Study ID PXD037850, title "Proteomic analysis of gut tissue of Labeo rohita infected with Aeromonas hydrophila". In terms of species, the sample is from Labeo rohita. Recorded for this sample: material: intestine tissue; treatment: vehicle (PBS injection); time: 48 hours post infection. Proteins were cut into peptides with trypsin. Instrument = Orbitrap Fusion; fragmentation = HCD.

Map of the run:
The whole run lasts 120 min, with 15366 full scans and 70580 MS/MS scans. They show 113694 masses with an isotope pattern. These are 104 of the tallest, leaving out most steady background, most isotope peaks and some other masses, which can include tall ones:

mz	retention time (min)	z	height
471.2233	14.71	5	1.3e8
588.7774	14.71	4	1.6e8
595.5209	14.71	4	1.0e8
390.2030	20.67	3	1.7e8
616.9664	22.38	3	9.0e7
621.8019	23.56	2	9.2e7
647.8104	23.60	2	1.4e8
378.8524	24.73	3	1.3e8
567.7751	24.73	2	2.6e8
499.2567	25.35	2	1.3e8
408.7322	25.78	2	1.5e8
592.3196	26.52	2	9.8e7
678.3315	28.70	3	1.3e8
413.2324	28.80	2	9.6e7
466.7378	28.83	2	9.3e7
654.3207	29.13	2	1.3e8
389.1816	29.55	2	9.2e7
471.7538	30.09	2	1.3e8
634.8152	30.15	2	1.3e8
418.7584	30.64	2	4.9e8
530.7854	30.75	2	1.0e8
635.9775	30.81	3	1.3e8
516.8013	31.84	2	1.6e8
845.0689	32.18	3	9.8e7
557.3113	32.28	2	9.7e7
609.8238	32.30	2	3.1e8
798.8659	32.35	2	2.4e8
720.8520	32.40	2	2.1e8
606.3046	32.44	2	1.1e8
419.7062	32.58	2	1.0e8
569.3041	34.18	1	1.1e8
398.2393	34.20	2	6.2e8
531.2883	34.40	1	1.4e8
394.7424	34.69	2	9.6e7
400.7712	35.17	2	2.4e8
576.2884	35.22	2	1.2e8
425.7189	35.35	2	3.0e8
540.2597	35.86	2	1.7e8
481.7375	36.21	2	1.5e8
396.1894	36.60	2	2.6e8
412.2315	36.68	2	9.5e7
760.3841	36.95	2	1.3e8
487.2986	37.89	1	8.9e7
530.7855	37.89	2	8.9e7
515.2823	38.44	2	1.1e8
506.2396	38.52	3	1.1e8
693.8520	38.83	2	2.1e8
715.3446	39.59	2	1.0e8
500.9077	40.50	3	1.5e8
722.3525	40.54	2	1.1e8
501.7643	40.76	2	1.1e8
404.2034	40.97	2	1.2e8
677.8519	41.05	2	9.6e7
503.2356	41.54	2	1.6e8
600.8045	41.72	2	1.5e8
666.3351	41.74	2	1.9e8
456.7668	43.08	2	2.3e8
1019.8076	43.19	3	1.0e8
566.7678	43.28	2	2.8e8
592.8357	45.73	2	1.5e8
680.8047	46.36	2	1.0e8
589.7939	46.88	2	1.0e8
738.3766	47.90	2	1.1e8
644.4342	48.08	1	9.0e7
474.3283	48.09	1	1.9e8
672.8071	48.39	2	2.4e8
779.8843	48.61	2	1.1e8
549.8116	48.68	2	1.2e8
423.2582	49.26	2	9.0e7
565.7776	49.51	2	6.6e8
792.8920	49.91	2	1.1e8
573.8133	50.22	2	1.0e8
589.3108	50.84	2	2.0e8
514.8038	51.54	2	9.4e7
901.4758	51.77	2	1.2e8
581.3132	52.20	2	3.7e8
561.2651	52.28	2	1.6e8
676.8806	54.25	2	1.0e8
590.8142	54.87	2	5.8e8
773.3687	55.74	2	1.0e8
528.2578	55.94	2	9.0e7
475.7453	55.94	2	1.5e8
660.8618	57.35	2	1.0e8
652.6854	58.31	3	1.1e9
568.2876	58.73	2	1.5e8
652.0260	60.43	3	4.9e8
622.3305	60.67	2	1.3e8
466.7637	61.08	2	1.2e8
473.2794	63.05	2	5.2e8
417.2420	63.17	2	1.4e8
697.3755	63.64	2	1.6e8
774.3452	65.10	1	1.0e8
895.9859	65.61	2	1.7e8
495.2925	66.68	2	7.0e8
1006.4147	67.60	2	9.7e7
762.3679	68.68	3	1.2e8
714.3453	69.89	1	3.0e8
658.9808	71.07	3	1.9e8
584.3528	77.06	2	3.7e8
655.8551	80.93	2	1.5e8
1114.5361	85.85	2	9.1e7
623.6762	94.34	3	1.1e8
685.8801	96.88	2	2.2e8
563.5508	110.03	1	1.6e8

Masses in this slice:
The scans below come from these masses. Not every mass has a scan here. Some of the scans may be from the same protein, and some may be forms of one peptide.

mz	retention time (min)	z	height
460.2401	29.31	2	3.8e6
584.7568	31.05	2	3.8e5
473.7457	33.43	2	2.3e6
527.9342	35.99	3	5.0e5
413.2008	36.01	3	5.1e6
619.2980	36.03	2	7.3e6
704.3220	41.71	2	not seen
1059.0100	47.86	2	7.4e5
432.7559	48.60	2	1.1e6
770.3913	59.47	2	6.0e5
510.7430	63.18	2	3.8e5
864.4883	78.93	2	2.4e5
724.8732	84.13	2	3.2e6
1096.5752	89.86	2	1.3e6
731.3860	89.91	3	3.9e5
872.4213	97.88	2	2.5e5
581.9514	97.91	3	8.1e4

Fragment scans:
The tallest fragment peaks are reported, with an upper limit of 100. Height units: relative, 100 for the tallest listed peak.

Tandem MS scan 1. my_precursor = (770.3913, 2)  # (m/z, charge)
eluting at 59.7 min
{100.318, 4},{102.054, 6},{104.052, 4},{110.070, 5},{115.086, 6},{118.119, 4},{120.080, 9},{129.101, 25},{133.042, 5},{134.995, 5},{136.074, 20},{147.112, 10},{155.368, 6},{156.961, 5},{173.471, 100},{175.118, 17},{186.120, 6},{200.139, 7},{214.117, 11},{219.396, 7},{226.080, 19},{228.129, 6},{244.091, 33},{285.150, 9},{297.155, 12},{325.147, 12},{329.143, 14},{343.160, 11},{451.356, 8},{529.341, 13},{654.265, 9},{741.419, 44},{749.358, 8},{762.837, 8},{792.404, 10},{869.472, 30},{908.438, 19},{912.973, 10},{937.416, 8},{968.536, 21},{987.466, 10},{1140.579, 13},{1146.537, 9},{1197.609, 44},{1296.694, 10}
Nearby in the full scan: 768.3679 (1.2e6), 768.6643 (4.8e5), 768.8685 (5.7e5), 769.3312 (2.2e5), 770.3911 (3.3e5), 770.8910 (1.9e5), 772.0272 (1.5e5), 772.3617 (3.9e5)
Possible identities:
  ENVGGDVQPDQLIR 99%
Identified fragments: 741.419 [y6], 1197.609 [y11], 244.091 [b2], 869.472 [y7], 968.536 [y8], 226.080 [b2-H2O], 175.118 [y1], 329.143 [int. VGGD], 529.341 [y4], 1140.579 [y10], 325.147 [b3-H2O], 214.117 [int. NV], 343.160 [b3], 1296.694 [y12], 654.265 [b7-NH3], 186.120 [int. NV-CO], 102.054 [a1]

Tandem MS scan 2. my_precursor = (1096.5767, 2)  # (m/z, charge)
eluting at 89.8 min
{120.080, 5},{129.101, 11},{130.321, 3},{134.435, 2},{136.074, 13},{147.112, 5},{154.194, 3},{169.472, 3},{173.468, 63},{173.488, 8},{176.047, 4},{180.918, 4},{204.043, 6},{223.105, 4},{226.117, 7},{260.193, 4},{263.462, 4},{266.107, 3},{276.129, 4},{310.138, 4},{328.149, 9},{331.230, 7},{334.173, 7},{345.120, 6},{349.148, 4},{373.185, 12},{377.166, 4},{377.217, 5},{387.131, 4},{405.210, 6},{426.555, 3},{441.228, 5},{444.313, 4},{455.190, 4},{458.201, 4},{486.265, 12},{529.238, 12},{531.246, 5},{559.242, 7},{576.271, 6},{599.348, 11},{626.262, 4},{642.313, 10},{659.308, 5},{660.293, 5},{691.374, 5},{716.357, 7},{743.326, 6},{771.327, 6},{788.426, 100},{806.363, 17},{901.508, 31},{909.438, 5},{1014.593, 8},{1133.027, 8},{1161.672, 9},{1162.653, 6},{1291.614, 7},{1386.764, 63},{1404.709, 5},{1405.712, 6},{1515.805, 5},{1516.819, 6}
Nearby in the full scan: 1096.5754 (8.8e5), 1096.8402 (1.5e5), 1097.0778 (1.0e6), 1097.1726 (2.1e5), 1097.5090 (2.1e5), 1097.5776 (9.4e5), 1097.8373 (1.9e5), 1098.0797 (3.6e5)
Possible identities:
  LGYAGNTEPQFIIPSC[+57.0215]IAIK 99%
Identified fragments: 788.426 [y7], 1386.764 [y12], 901.508 [y8], 806.363 [b8], 136.074 [imm Y], 529.238 [int. PSC[+57.0215]IA], 373.185 [int. PQF], 486.265 [int. PQFI], 129.101 [y1-H2O], 599.348 [int. PQFII], 1161.672 [y10], 328.149 [int. TEP], 1014.593 [y9], 226.117 [int. PQ], 331.230 [y3], 1291.614 [b12], 559.242 [b6-NH3], 334.173 [b3], 345.120 [int. PSC[+57.0215]], 405.210 [b4], 1516.819 [y13 13C], 1405.712 [b13 13C], 576.271 [b6], 1404.709 [b13], 660.293 [b7-NH3], 147.112 [y1], 120.080 [imm F], 1515.805 [y13], 377.217 [a4], 659.308 [b7-H2O], 691.374 [y6], 458.201 [int. IPSC[+57.0215]], 349.148 [int. GYAG], 310.138 [int. TEP-H2O], 260.193 [y2], 276.129 [int. QF], 444.313 [y4]

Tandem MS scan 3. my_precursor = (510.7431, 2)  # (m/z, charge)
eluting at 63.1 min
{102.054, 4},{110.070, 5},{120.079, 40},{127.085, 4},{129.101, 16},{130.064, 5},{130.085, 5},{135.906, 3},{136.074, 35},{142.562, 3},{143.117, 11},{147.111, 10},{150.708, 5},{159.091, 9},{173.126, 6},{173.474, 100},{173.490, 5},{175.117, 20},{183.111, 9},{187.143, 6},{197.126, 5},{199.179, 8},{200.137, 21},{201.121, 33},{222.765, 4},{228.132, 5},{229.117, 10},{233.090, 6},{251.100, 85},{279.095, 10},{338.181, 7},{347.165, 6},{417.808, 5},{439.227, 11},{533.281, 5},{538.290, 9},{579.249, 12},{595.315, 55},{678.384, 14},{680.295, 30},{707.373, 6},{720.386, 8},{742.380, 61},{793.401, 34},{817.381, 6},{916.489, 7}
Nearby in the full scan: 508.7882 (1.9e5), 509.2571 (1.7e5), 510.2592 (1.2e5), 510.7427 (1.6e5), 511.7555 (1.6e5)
Possible identities:
  DYFGVTYR 99%
Identified fragments: 251.100 [a2], 742.380 [y6], 595.315 [y5], 120.079 [imm F], 136.074 [imm Y], 201.121 [int. VT], 175.117 [y1], 439.227 [y3], 279.095 [b2], 183.111 [int. VT-H2O], 538.290 [y4], 338.181 [y2], 173.126 [int. VT-CO]

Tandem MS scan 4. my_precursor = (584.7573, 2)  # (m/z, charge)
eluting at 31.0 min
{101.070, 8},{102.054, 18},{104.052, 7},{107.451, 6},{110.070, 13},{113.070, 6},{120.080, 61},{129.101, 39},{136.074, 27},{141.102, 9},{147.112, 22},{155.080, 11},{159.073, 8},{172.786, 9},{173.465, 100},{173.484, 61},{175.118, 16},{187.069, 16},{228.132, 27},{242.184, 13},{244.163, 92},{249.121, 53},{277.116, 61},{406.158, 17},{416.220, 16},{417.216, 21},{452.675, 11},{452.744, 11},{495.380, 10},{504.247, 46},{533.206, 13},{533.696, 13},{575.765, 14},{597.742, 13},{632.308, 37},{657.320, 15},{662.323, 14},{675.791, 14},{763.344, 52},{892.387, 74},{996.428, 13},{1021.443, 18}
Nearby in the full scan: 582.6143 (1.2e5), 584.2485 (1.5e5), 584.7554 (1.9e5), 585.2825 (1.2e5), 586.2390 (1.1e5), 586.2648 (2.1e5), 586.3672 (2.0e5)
Possible identities:
  FEEMQSNAGR 99%
Identified fragments: 892.387 [y8], 120.080 [imm F], 277.116 [b2], 249.121 [a2], 763.344 [y7], 504.247 [y5], 632.308 [y6], 417.216 [y4], 102.054 [imm E], 406.158 [b3], 175.118 [y1], 101.070 [imm Q], 104.052 [imm M]

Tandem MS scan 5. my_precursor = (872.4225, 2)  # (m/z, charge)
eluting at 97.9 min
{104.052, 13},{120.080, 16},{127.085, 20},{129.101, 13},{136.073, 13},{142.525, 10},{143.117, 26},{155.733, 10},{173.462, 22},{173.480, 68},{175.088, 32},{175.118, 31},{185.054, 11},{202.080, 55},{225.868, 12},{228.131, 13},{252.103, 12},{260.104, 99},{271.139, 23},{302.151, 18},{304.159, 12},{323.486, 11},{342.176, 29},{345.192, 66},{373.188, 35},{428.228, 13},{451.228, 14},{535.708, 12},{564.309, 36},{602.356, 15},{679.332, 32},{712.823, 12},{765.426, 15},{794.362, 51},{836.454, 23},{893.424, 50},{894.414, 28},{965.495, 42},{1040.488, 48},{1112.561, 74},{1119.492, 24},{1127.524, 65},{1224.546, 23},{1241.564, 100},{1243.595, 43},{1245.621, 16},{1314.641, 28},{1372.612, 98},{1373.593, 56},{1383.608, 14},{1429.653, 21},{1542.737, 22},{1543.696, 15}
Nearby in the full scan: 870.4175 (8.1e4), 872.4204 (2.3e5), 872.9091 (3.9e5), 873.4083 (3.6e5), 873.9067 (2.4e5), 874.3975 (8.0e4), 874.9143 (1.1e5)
Possible identities:
  SNIDAMFEAYISNLR 99%
Identified fragments: 1112.561 [y9], 202.080 [b2], 1243.595 [y10], 965.495 [y8], 175.118 [y1], 1314.641 [y11], 836.454 [y7], 1542.737 [y13], 1429.653 [y12], 120.080 [imm F], 765.426 [y6], 602.356 [y5], 136.073 [imm Y], 104.052 [imm M], 185.054 [b2-NH3]

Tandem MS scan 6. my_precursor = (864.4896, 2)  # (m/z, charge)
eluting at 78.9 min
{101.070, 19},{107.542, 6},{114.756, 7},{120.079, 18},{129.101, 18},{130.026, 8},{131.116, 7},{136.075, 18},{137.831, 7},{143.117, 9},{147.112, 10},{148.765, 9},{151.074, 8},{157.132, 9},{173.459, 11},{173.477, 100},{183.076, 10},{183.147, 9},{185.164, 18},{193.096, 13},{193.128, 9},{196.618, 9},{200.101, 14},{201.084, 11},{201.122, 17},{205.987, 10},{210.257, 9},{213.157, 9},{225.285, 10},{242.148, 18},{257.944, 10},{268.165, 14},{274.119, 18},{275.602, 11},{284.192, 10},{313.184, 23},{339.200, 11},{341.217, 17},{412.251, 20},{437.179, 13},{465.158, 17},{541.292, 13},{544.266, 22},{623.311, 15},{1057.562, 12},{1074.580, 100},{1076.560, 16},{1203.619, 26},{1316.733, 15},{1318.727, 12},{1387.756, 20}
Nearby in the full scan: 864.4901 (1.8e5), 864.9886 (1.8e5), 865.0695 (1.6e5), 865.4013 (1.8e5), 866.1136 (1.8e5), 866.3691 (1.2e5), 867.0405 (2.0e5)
Possible identities:
  VLQALEPIQLAQNYK 99%
Identified fragments: 1074.580 [y9], 1203.619 [y10], 313.184 [int. LQA], 412.251 [b4], 1387.756 [y12], 101.070 [imm Q], 185.164 [a2], 136.075 [imm Y], 129.101 [y1-H2O], 341.217 [b3], 1316.733 [y11], 623.311 [y5], 1057.562 [y9-NH3], 339.200 [int. PIQ], 147.112 [y1], 213.157 [b2]

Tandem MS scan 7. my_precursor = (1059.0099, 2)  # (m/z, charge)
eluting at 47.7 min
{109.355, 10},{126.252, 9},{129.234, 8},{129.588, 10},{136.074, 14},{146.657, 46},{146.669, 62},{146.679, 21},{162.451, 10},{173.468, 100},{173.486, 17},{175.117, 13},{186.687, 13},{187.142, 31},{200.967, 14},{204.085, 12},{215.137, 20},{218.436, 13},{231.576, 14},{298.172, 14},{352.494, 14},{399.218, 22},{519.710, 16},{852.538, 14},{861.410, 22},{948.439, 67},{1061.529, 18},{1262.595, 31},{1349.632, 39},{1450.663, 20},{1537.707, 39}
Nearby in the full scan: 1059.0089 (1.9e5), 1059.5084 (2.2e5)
Possible identities:
  TITTYSTSGGSISGGGGSSGGGIR 90%
Identified fragments: 948.439 [y12], 1537.707 [y19], 1349.632 [y17], 187.142 [a2], 1262.595 [y16], 861.410 [y11], 399.218 [b4-H2O], 1450.663 [y18], 215.137 [b2], 1061.529 [y13], 298.172 [b3-H2O], 136.074 [imm Y], 175.117 [y1]

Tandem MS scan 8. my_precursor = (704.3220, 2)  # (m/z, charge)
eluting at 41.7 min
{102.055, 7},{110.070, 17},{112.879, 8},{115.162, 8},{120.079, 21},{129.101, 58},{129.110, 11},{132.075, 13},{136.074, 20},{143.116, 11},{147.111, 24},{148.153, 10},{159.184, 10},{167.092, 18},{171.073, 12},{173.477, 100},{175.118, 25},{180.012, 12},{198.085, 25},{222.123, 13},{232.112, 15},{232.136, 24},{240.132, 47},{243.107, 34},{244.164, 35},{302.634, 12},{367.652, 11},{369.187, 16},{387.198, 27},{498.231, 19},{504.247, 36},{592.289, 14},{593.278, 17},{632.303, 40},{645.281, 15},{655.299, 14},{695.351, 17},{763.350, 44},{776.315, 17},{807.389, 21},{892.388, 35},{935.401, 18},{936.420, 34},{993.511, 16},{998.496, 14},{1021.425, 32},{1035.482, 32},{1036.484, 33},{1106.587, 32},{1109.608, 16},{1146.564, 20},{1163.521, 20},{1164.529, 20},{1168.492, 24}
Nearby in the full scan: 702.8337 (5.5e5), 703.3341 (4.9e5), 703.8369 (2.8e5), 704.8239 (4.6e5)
Against scan 4, this peptide measures about 239.13 Da heavier. Recurring here: scan 4's y1, y5, y6, y7 and y8. Shifted by that mass: scan 4's b3 to 645.281 (b5 here).
Possible identities:
  [-17.0265]-QKFEEMQSNAGR 99%
Identified fragments: 240.132 [b2], 763.350 [y7], 632.303 [y6], 504.247 [y5], 892.388 [y8], 243.107 [int. NAG], 1021.425 [y9], 387.198 [b3], 175.118 [y1], 1168.492 [y10], 232.136 [y2], 120.079 [imm F], 498.231 [b4-H2O], 776.315 [b6], 369.187 [b3-H2O], 645.281 [b5], 222.123 [b2-H2O], 129.110 [imm R], 102.055 [imm E]

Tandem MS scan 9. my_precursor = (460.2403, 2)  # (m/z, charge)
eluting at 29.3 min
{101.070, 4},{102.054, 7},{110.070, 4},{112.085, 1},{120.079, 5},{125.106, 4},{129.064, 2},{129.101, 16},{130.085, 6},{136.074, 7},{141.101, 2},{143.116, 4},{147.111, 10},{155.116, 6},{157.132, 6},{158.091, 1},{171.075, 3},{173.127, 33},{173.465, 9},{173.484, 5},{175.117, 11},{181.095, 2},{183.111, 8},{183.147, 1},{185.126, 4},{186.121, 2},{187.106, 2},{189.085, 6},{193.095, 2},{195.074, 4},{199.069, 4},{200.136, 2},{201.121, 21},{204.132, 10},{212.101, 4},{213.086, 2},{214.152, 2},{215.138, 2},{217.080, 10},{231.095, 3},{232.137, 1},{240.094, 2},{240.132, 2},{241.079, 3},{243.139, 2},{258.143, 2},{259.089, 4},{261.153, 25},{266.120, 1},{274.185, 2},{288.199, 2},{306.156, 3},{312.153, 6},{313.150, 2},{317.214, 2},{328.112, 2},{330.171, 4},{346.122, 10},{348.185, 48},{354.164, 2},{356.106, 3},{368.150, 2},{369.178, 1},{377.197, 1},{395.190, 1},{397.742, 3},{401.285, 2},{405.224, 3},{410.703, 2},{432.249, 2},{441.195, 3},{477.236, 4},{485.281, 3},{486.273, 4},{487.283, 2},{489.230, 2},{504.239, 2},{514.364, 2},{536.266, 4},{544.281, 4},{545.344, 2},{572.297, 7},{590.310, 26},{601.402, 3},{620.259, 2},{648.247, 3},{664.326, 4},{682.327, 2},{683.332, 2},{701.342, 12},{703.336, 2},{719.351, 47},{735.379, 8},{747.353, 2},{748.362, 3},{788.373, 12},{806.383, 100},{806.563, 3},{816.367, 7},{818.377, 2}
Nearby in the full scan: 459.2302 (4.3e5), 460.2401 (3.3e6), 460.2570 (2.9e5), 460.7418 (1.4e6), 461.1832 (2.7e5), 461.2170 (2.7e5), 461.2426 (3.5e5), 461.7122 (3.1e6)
Possible identities:
  LSEELSGGK 99%
Identified fragments: 806.383 [y8], 348.185 [y4], 719.351 [y7], 173.127 [a2], 590.310 [y6], 261.153 [y3], 201.121 [b2], 129.101 [y1-H2O], 701.342 [y7-H2O], 788.373 [y8-H2O], 204.132 [y2], 147.111 [y1], 217.080 [int. SE], 346.122 [int. SEE], 183.111 [b2-H2O], 102.054 [imm E], 312.153 [b3-H2O], 189.085 [int. SE-CO], 130.085 [y1-NH3], 259.089 [int. EE], 199.069 [int. SE-H2O], 330.171 [y4-H2O], 231.095 [int. EE-CO], 241.079 [int. EE-H2O], 441.195 [b4-H2O], 186.121 [y2-H2O], 187.106 [y2-NH3], 258.143 [int. LSG], 328.112 [int. SEE-H2O], 240.132 [int. LSG-H2O]

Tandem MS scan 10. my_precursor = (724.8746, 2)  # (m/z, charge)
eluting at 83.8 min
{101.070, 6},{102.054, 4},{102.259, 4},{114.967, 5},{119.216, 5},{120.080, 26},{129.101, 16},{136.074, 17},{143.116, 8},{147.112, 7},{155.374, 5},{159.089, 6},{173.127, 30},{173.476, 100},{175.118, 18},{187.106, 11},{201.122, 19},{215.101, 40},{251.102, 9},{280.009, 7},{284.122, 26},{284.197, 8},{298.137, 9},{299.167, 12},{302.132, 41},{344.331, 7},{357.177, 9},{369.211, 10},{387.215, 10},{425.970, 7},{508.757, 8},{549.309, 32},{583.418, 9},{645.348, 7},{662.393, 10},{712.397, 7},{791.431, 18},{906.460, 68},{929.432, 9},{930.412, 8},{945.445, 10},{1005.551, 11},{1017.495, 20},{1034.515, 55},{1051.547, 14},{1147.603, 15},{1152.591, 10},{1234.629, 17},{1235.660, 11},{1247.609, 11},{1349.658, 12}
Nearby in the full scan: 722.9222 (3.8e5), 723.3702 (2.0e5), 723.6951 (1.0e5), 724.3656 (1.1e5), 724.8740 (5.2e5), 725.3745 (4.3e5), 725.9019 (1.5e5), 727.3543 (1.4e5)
Possible identities:
  VDSLQDEINFLR 99%
Identified fragments: 906.460 [y7], 1034.515 [y8], 302.132 [b3], 215.101 [b2], 549.309 [y4], 173.127 [int. SL-CO], 120.080 [imm F], 284.122 [b3-H2O], 1017.495 [y8-NH3], 201.122 [int. SL], 175.118 [y1], 791.431 [y6], 1234.629 [y10], 1147.603 [y9], 1349.658 [y11], 187.106 [a2], 387.215 [y6-H2O²⁺], 662.393 [y5], 357.177 [int. LQD], 508.757 [y8-H2O²⁺], 101.070 [imm Q], 102.054 [imm E]

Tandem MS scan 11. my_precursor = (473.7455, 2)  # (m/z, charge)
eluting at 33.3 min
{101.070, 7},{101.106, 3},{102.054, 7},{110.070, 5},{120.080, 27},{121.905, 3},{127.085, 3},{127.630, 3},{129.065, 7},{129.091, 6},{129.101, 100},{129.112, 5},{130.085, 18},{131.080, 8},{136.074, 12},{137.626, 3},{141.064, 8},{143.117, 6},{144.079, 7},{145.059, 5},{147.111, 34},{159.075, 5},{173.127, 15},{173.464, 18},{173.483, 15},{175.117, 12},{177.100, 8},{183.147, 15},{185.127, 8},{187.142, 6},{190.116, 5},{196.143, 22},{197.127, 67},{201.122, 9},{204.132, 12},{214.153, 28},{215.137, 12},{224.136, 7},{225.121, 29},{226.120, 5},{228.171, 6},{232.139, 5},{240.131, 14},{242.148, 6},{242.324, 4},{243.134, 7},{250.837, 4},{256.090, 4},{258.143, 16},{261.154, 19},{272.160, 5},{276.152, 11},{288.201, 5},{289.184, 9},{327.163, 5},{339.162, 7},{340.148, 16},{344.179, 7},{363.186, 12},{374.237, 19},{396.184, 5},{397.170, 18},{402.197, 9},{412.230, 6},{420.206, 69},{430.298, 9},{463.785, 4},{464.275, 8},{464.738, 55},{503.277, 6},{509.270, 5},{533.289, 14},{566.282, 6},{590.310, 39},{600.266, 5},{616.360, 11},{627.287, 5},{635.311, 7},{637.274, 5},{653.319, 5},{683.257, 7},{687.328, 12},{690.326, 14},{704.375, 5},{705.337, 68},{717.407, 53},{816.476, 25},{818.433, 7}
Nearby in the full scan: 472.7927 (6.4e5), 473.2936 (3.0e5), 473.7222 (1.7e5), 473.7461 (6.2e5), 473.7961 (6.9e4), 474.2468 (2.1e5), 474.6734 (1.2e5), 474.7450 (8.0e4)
Possible identities:
  QLDGLGSEK 99%
Identified fragments: 129.101 [y1-H2O], 420.206 [y4], 705.337 [y7], 464.738 [parent-H2O²⁺], 590.310 [y6], 147.111 [y1], 225.121 [b2-NH3], 214.153 [a2], 130.085 [y1-NH3], 397.170 [b4-NH3], 340.148 [b3-NH3], 258.143 [y2-H2O], 533.289 [y5], 363.186 [y3], 687.328 [y7-H2O], 276.152 [y2], 402.197 [y4-H2O], 101.070 [a1], 102.054 [imm E], 339.162 [b3-H2O], 224.136 [b2-H2O], 242.148 [b2], 509.270 [b5-H2O], 653.319 [b7-H2O], 396.184 [b4-H2O], 145.059 [int. GS], 101.106 [imm K]
Likely co-fragmented peptide: KVTLELGGK [z=2] - 204.132 [y2], 228.171 [b2], 261.154 [y3], 374.237 [y4], 503.277 [y5], 616.360 [y6], 717.407 [y7], 816.476 [y8]

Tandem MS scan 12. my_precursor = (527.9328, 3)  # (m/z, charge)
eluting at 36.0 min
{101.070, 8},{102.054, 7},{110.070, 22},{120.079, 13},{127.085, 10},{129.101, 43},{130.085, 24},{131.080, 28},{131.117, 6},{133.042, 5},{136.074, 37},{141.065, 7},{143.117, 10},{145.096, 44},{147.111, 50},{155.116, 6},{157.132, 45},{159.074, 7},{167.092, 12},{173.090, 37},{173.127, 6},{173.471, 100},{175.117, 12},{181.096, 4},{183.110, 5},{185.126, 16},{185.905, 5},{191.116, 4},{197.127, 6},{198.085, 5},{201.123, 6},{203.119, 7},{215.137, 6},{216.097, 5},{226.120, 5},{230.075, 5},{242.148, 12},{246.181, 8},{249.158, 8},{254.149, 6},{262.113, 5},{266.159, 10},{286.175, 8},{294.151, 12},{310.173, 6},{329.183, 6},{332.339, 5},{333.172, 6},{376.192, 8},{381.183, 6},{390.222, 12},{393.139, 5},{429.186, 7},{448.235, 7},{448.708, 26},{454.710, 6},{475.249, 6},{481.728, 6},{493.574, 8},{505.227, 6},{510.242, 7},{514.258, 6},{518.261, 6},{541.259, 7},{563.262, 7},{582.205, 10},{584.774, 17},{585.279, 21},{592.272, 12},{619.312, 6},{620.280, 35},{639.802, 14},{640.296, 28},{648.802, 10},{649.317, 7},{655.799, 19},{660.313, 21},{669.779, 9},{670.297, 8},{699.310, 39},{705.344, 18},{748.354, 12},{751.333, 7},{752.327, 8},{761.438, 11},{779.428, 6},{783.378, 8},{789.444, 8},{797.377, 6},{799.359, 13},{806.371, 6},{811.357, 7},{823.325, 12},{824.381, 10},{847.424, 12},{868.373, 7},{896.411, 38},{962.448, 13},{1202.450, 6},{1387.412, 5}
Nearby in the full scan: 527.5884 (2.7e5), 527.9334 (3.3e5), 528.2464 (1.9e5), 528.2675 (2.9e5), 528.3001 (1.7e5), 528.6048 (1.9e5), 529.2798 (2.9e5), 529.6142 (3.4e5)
Possible identities:
  TALQSGLNHPDDSVK 99%
Identified fragments: 147.111 [y1], 145.096 [a2], 129.101 [y1-H2O], 173.090 [b2], 640.296 [y12-NH3²⁺], 130.085 [y1-NH3], 110.070 [imm H], 585.279 [y11²⁺ 13C], 660.313 [y6], 705.344 [y13²⁺], 584.774 [y11²⁺], 639.802 [y12-H2O²⁺], 648.802 [y12²⁺], 246.181 [y2], 286.175 [b3], 101.070 [imm Q], 541.259 [y10²⁺], 448.235 [y4], 563.262 [y5], 797.377 [y7]

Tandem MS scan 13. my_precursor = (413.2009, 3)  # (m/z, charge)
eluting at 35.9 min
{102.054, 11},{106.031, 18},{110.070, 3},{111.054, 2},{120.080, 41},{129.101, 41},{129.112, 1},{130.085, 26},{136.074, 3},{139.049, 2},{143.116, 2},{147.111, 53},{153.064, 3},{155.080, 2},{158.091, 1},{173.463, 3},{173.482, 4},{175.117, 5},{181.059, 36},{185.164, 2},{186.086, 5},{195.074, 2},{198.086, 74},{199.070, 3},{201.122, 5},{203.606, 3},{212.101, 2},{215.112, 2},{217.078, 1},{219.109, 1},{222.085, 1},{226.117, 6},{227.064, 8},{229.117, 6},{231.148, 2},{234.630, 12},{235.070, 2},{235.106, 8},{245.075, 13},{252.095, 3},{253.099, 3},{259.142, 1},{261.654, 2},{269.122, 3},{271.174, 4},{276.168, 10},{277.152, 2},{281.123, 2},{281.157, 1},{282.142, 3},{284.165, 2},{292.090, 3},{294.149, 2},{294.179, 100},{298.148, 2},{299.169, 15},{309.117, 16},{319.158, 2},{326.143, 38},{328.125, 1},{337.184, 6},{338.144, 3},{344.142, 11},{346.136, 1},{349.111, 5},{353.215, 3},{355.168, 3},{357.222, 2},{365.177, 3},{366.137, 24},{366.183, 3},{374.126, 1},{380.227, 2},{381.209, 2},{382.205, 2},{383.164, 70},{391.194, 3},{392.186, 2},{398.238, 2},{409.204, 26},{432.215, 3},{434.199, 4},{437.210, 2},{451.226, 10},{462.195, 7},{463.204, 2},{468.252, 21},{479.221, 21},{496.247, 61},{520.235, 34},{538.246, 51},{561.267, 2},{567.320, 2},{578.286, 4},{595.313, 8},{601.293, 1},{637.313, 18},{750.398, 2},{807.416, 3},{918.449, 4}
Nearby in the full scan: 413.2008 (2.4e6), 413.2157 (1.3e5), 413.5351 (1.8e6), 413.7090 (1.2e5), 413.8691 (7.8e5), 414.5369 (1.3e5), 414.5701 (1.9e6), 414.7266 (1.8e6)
Possible identities:
  NMQNLVEDFK 99%
Identified fragments: 294.179 [y2], 147.111 [y1], 538.246 [y4], 120.080 [imm F], 129.101 [y1-H2O], 520.235 [y4-H2O], 130.085 [y1-NH3], 409.204 [y3], 637.313 [y5], 344.142 [int. VED], 102.054 [imm E], 276.168 [y2-H2O], 391.194 [y3-H2O], 750.398 [y6], 319.158 [y5²⁺], 277.152 [y2-NH3]

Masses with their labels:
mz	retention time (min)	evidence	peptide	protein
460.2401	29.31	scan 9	LSEELSGGK	Actin-related 3 (A0A498P3D0)
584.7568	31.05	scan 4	FEEMQSNAGR	Intermediate filament protein ON3 (A0ABQ8LH71)
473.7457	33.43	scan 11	QLDGLGSEK	Intermediate filament protein ON3 (A0ABQ8LH71)
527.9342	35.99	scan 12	TALQSGLNHPDDSVK	26S proteasome non-ATPase regulatory subunit 5 (A0ABQ8LLT5)
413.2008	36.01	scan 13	NMQNLVEDFK	Intermediate filament protein ON3 (A0ABQ8LH71)
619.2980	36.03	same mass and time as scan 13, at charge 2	NMQNLVEDFK	Intermediate filament protein ON3 (A0ABQ8LH71)
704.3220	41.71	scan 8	[-17.0265]-QKFEEMQSNAGR	Intermediate filament protein ON3 (A0ABQ8LH71)
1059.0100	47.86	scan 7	TITTYSTSGGSISGGGGSSGGGIR	Intermediate filament protein ON3 (A0ABQ8LH71)
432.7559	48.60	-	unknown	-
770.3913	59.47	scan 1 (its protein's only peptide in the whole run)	ENVGGDVQPDQLIR	Deoxynucleotidyltransferase terminal-interacting protein 1 (A0A498LEB0) (rests on one peptide)
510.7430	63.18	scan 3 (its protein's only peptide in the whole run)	DYFGVTYR	Band 4.1-like protein 3 (A0ABQ8N036) (rests on one peptide)
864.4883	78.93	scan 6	VLQALEPIQLAQNYK	26S proteasome non-ATPase regulatory subunit 5 (A0ABQ8LLT5)
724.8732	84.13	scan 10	VDSLQDEINFLR	Intermediate filament protein ON3 (A0ABQ8LH71)
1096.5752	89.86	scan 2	LGYAGNTEPQFIIPSC[+57.0215]IAIK	Actin-related 3 (A0A498P3D0)
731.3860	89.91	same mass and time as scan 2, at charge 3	LGYAGNTEPQFIIPSC[+57.0215]IAIK	Actin-related 3 (A0A498P3D0)
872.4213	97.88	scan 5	SNIDAMFEAYISNLR	Intermediate filament protein ON3 (A0ABQ8LH71)
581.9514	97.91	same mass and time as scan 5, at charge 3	SNIDAMFEAYISNLR	Intermediate filament protein ON3 (A0ABQ8LH71)

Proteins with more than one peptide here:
- Scans 2 and 9: 2 peptides of Actin-related 3 (ROHU_000865, A0A498P3D0). These scans cover residues 19-38 and 347-355 of its 416 residues.
- Scans 4, 5, 7, 8, 10, 11 and 13: 7 peptides of Intermediate filament protein ON3 (H4Q32_015946, A0ABQ8LH71). These scans cover residues 5-28, 211-225, 227-235, 244-253, 291-302 and 361-372 of its 687 residues.
- Scans 6 and 12: 2 peptides of 26S proteasome non-ATPase regulatory subunit 5 (H4Q32_019733, A0ABQ8LLT5). These scans cover residues 71-100 of its 503 residues.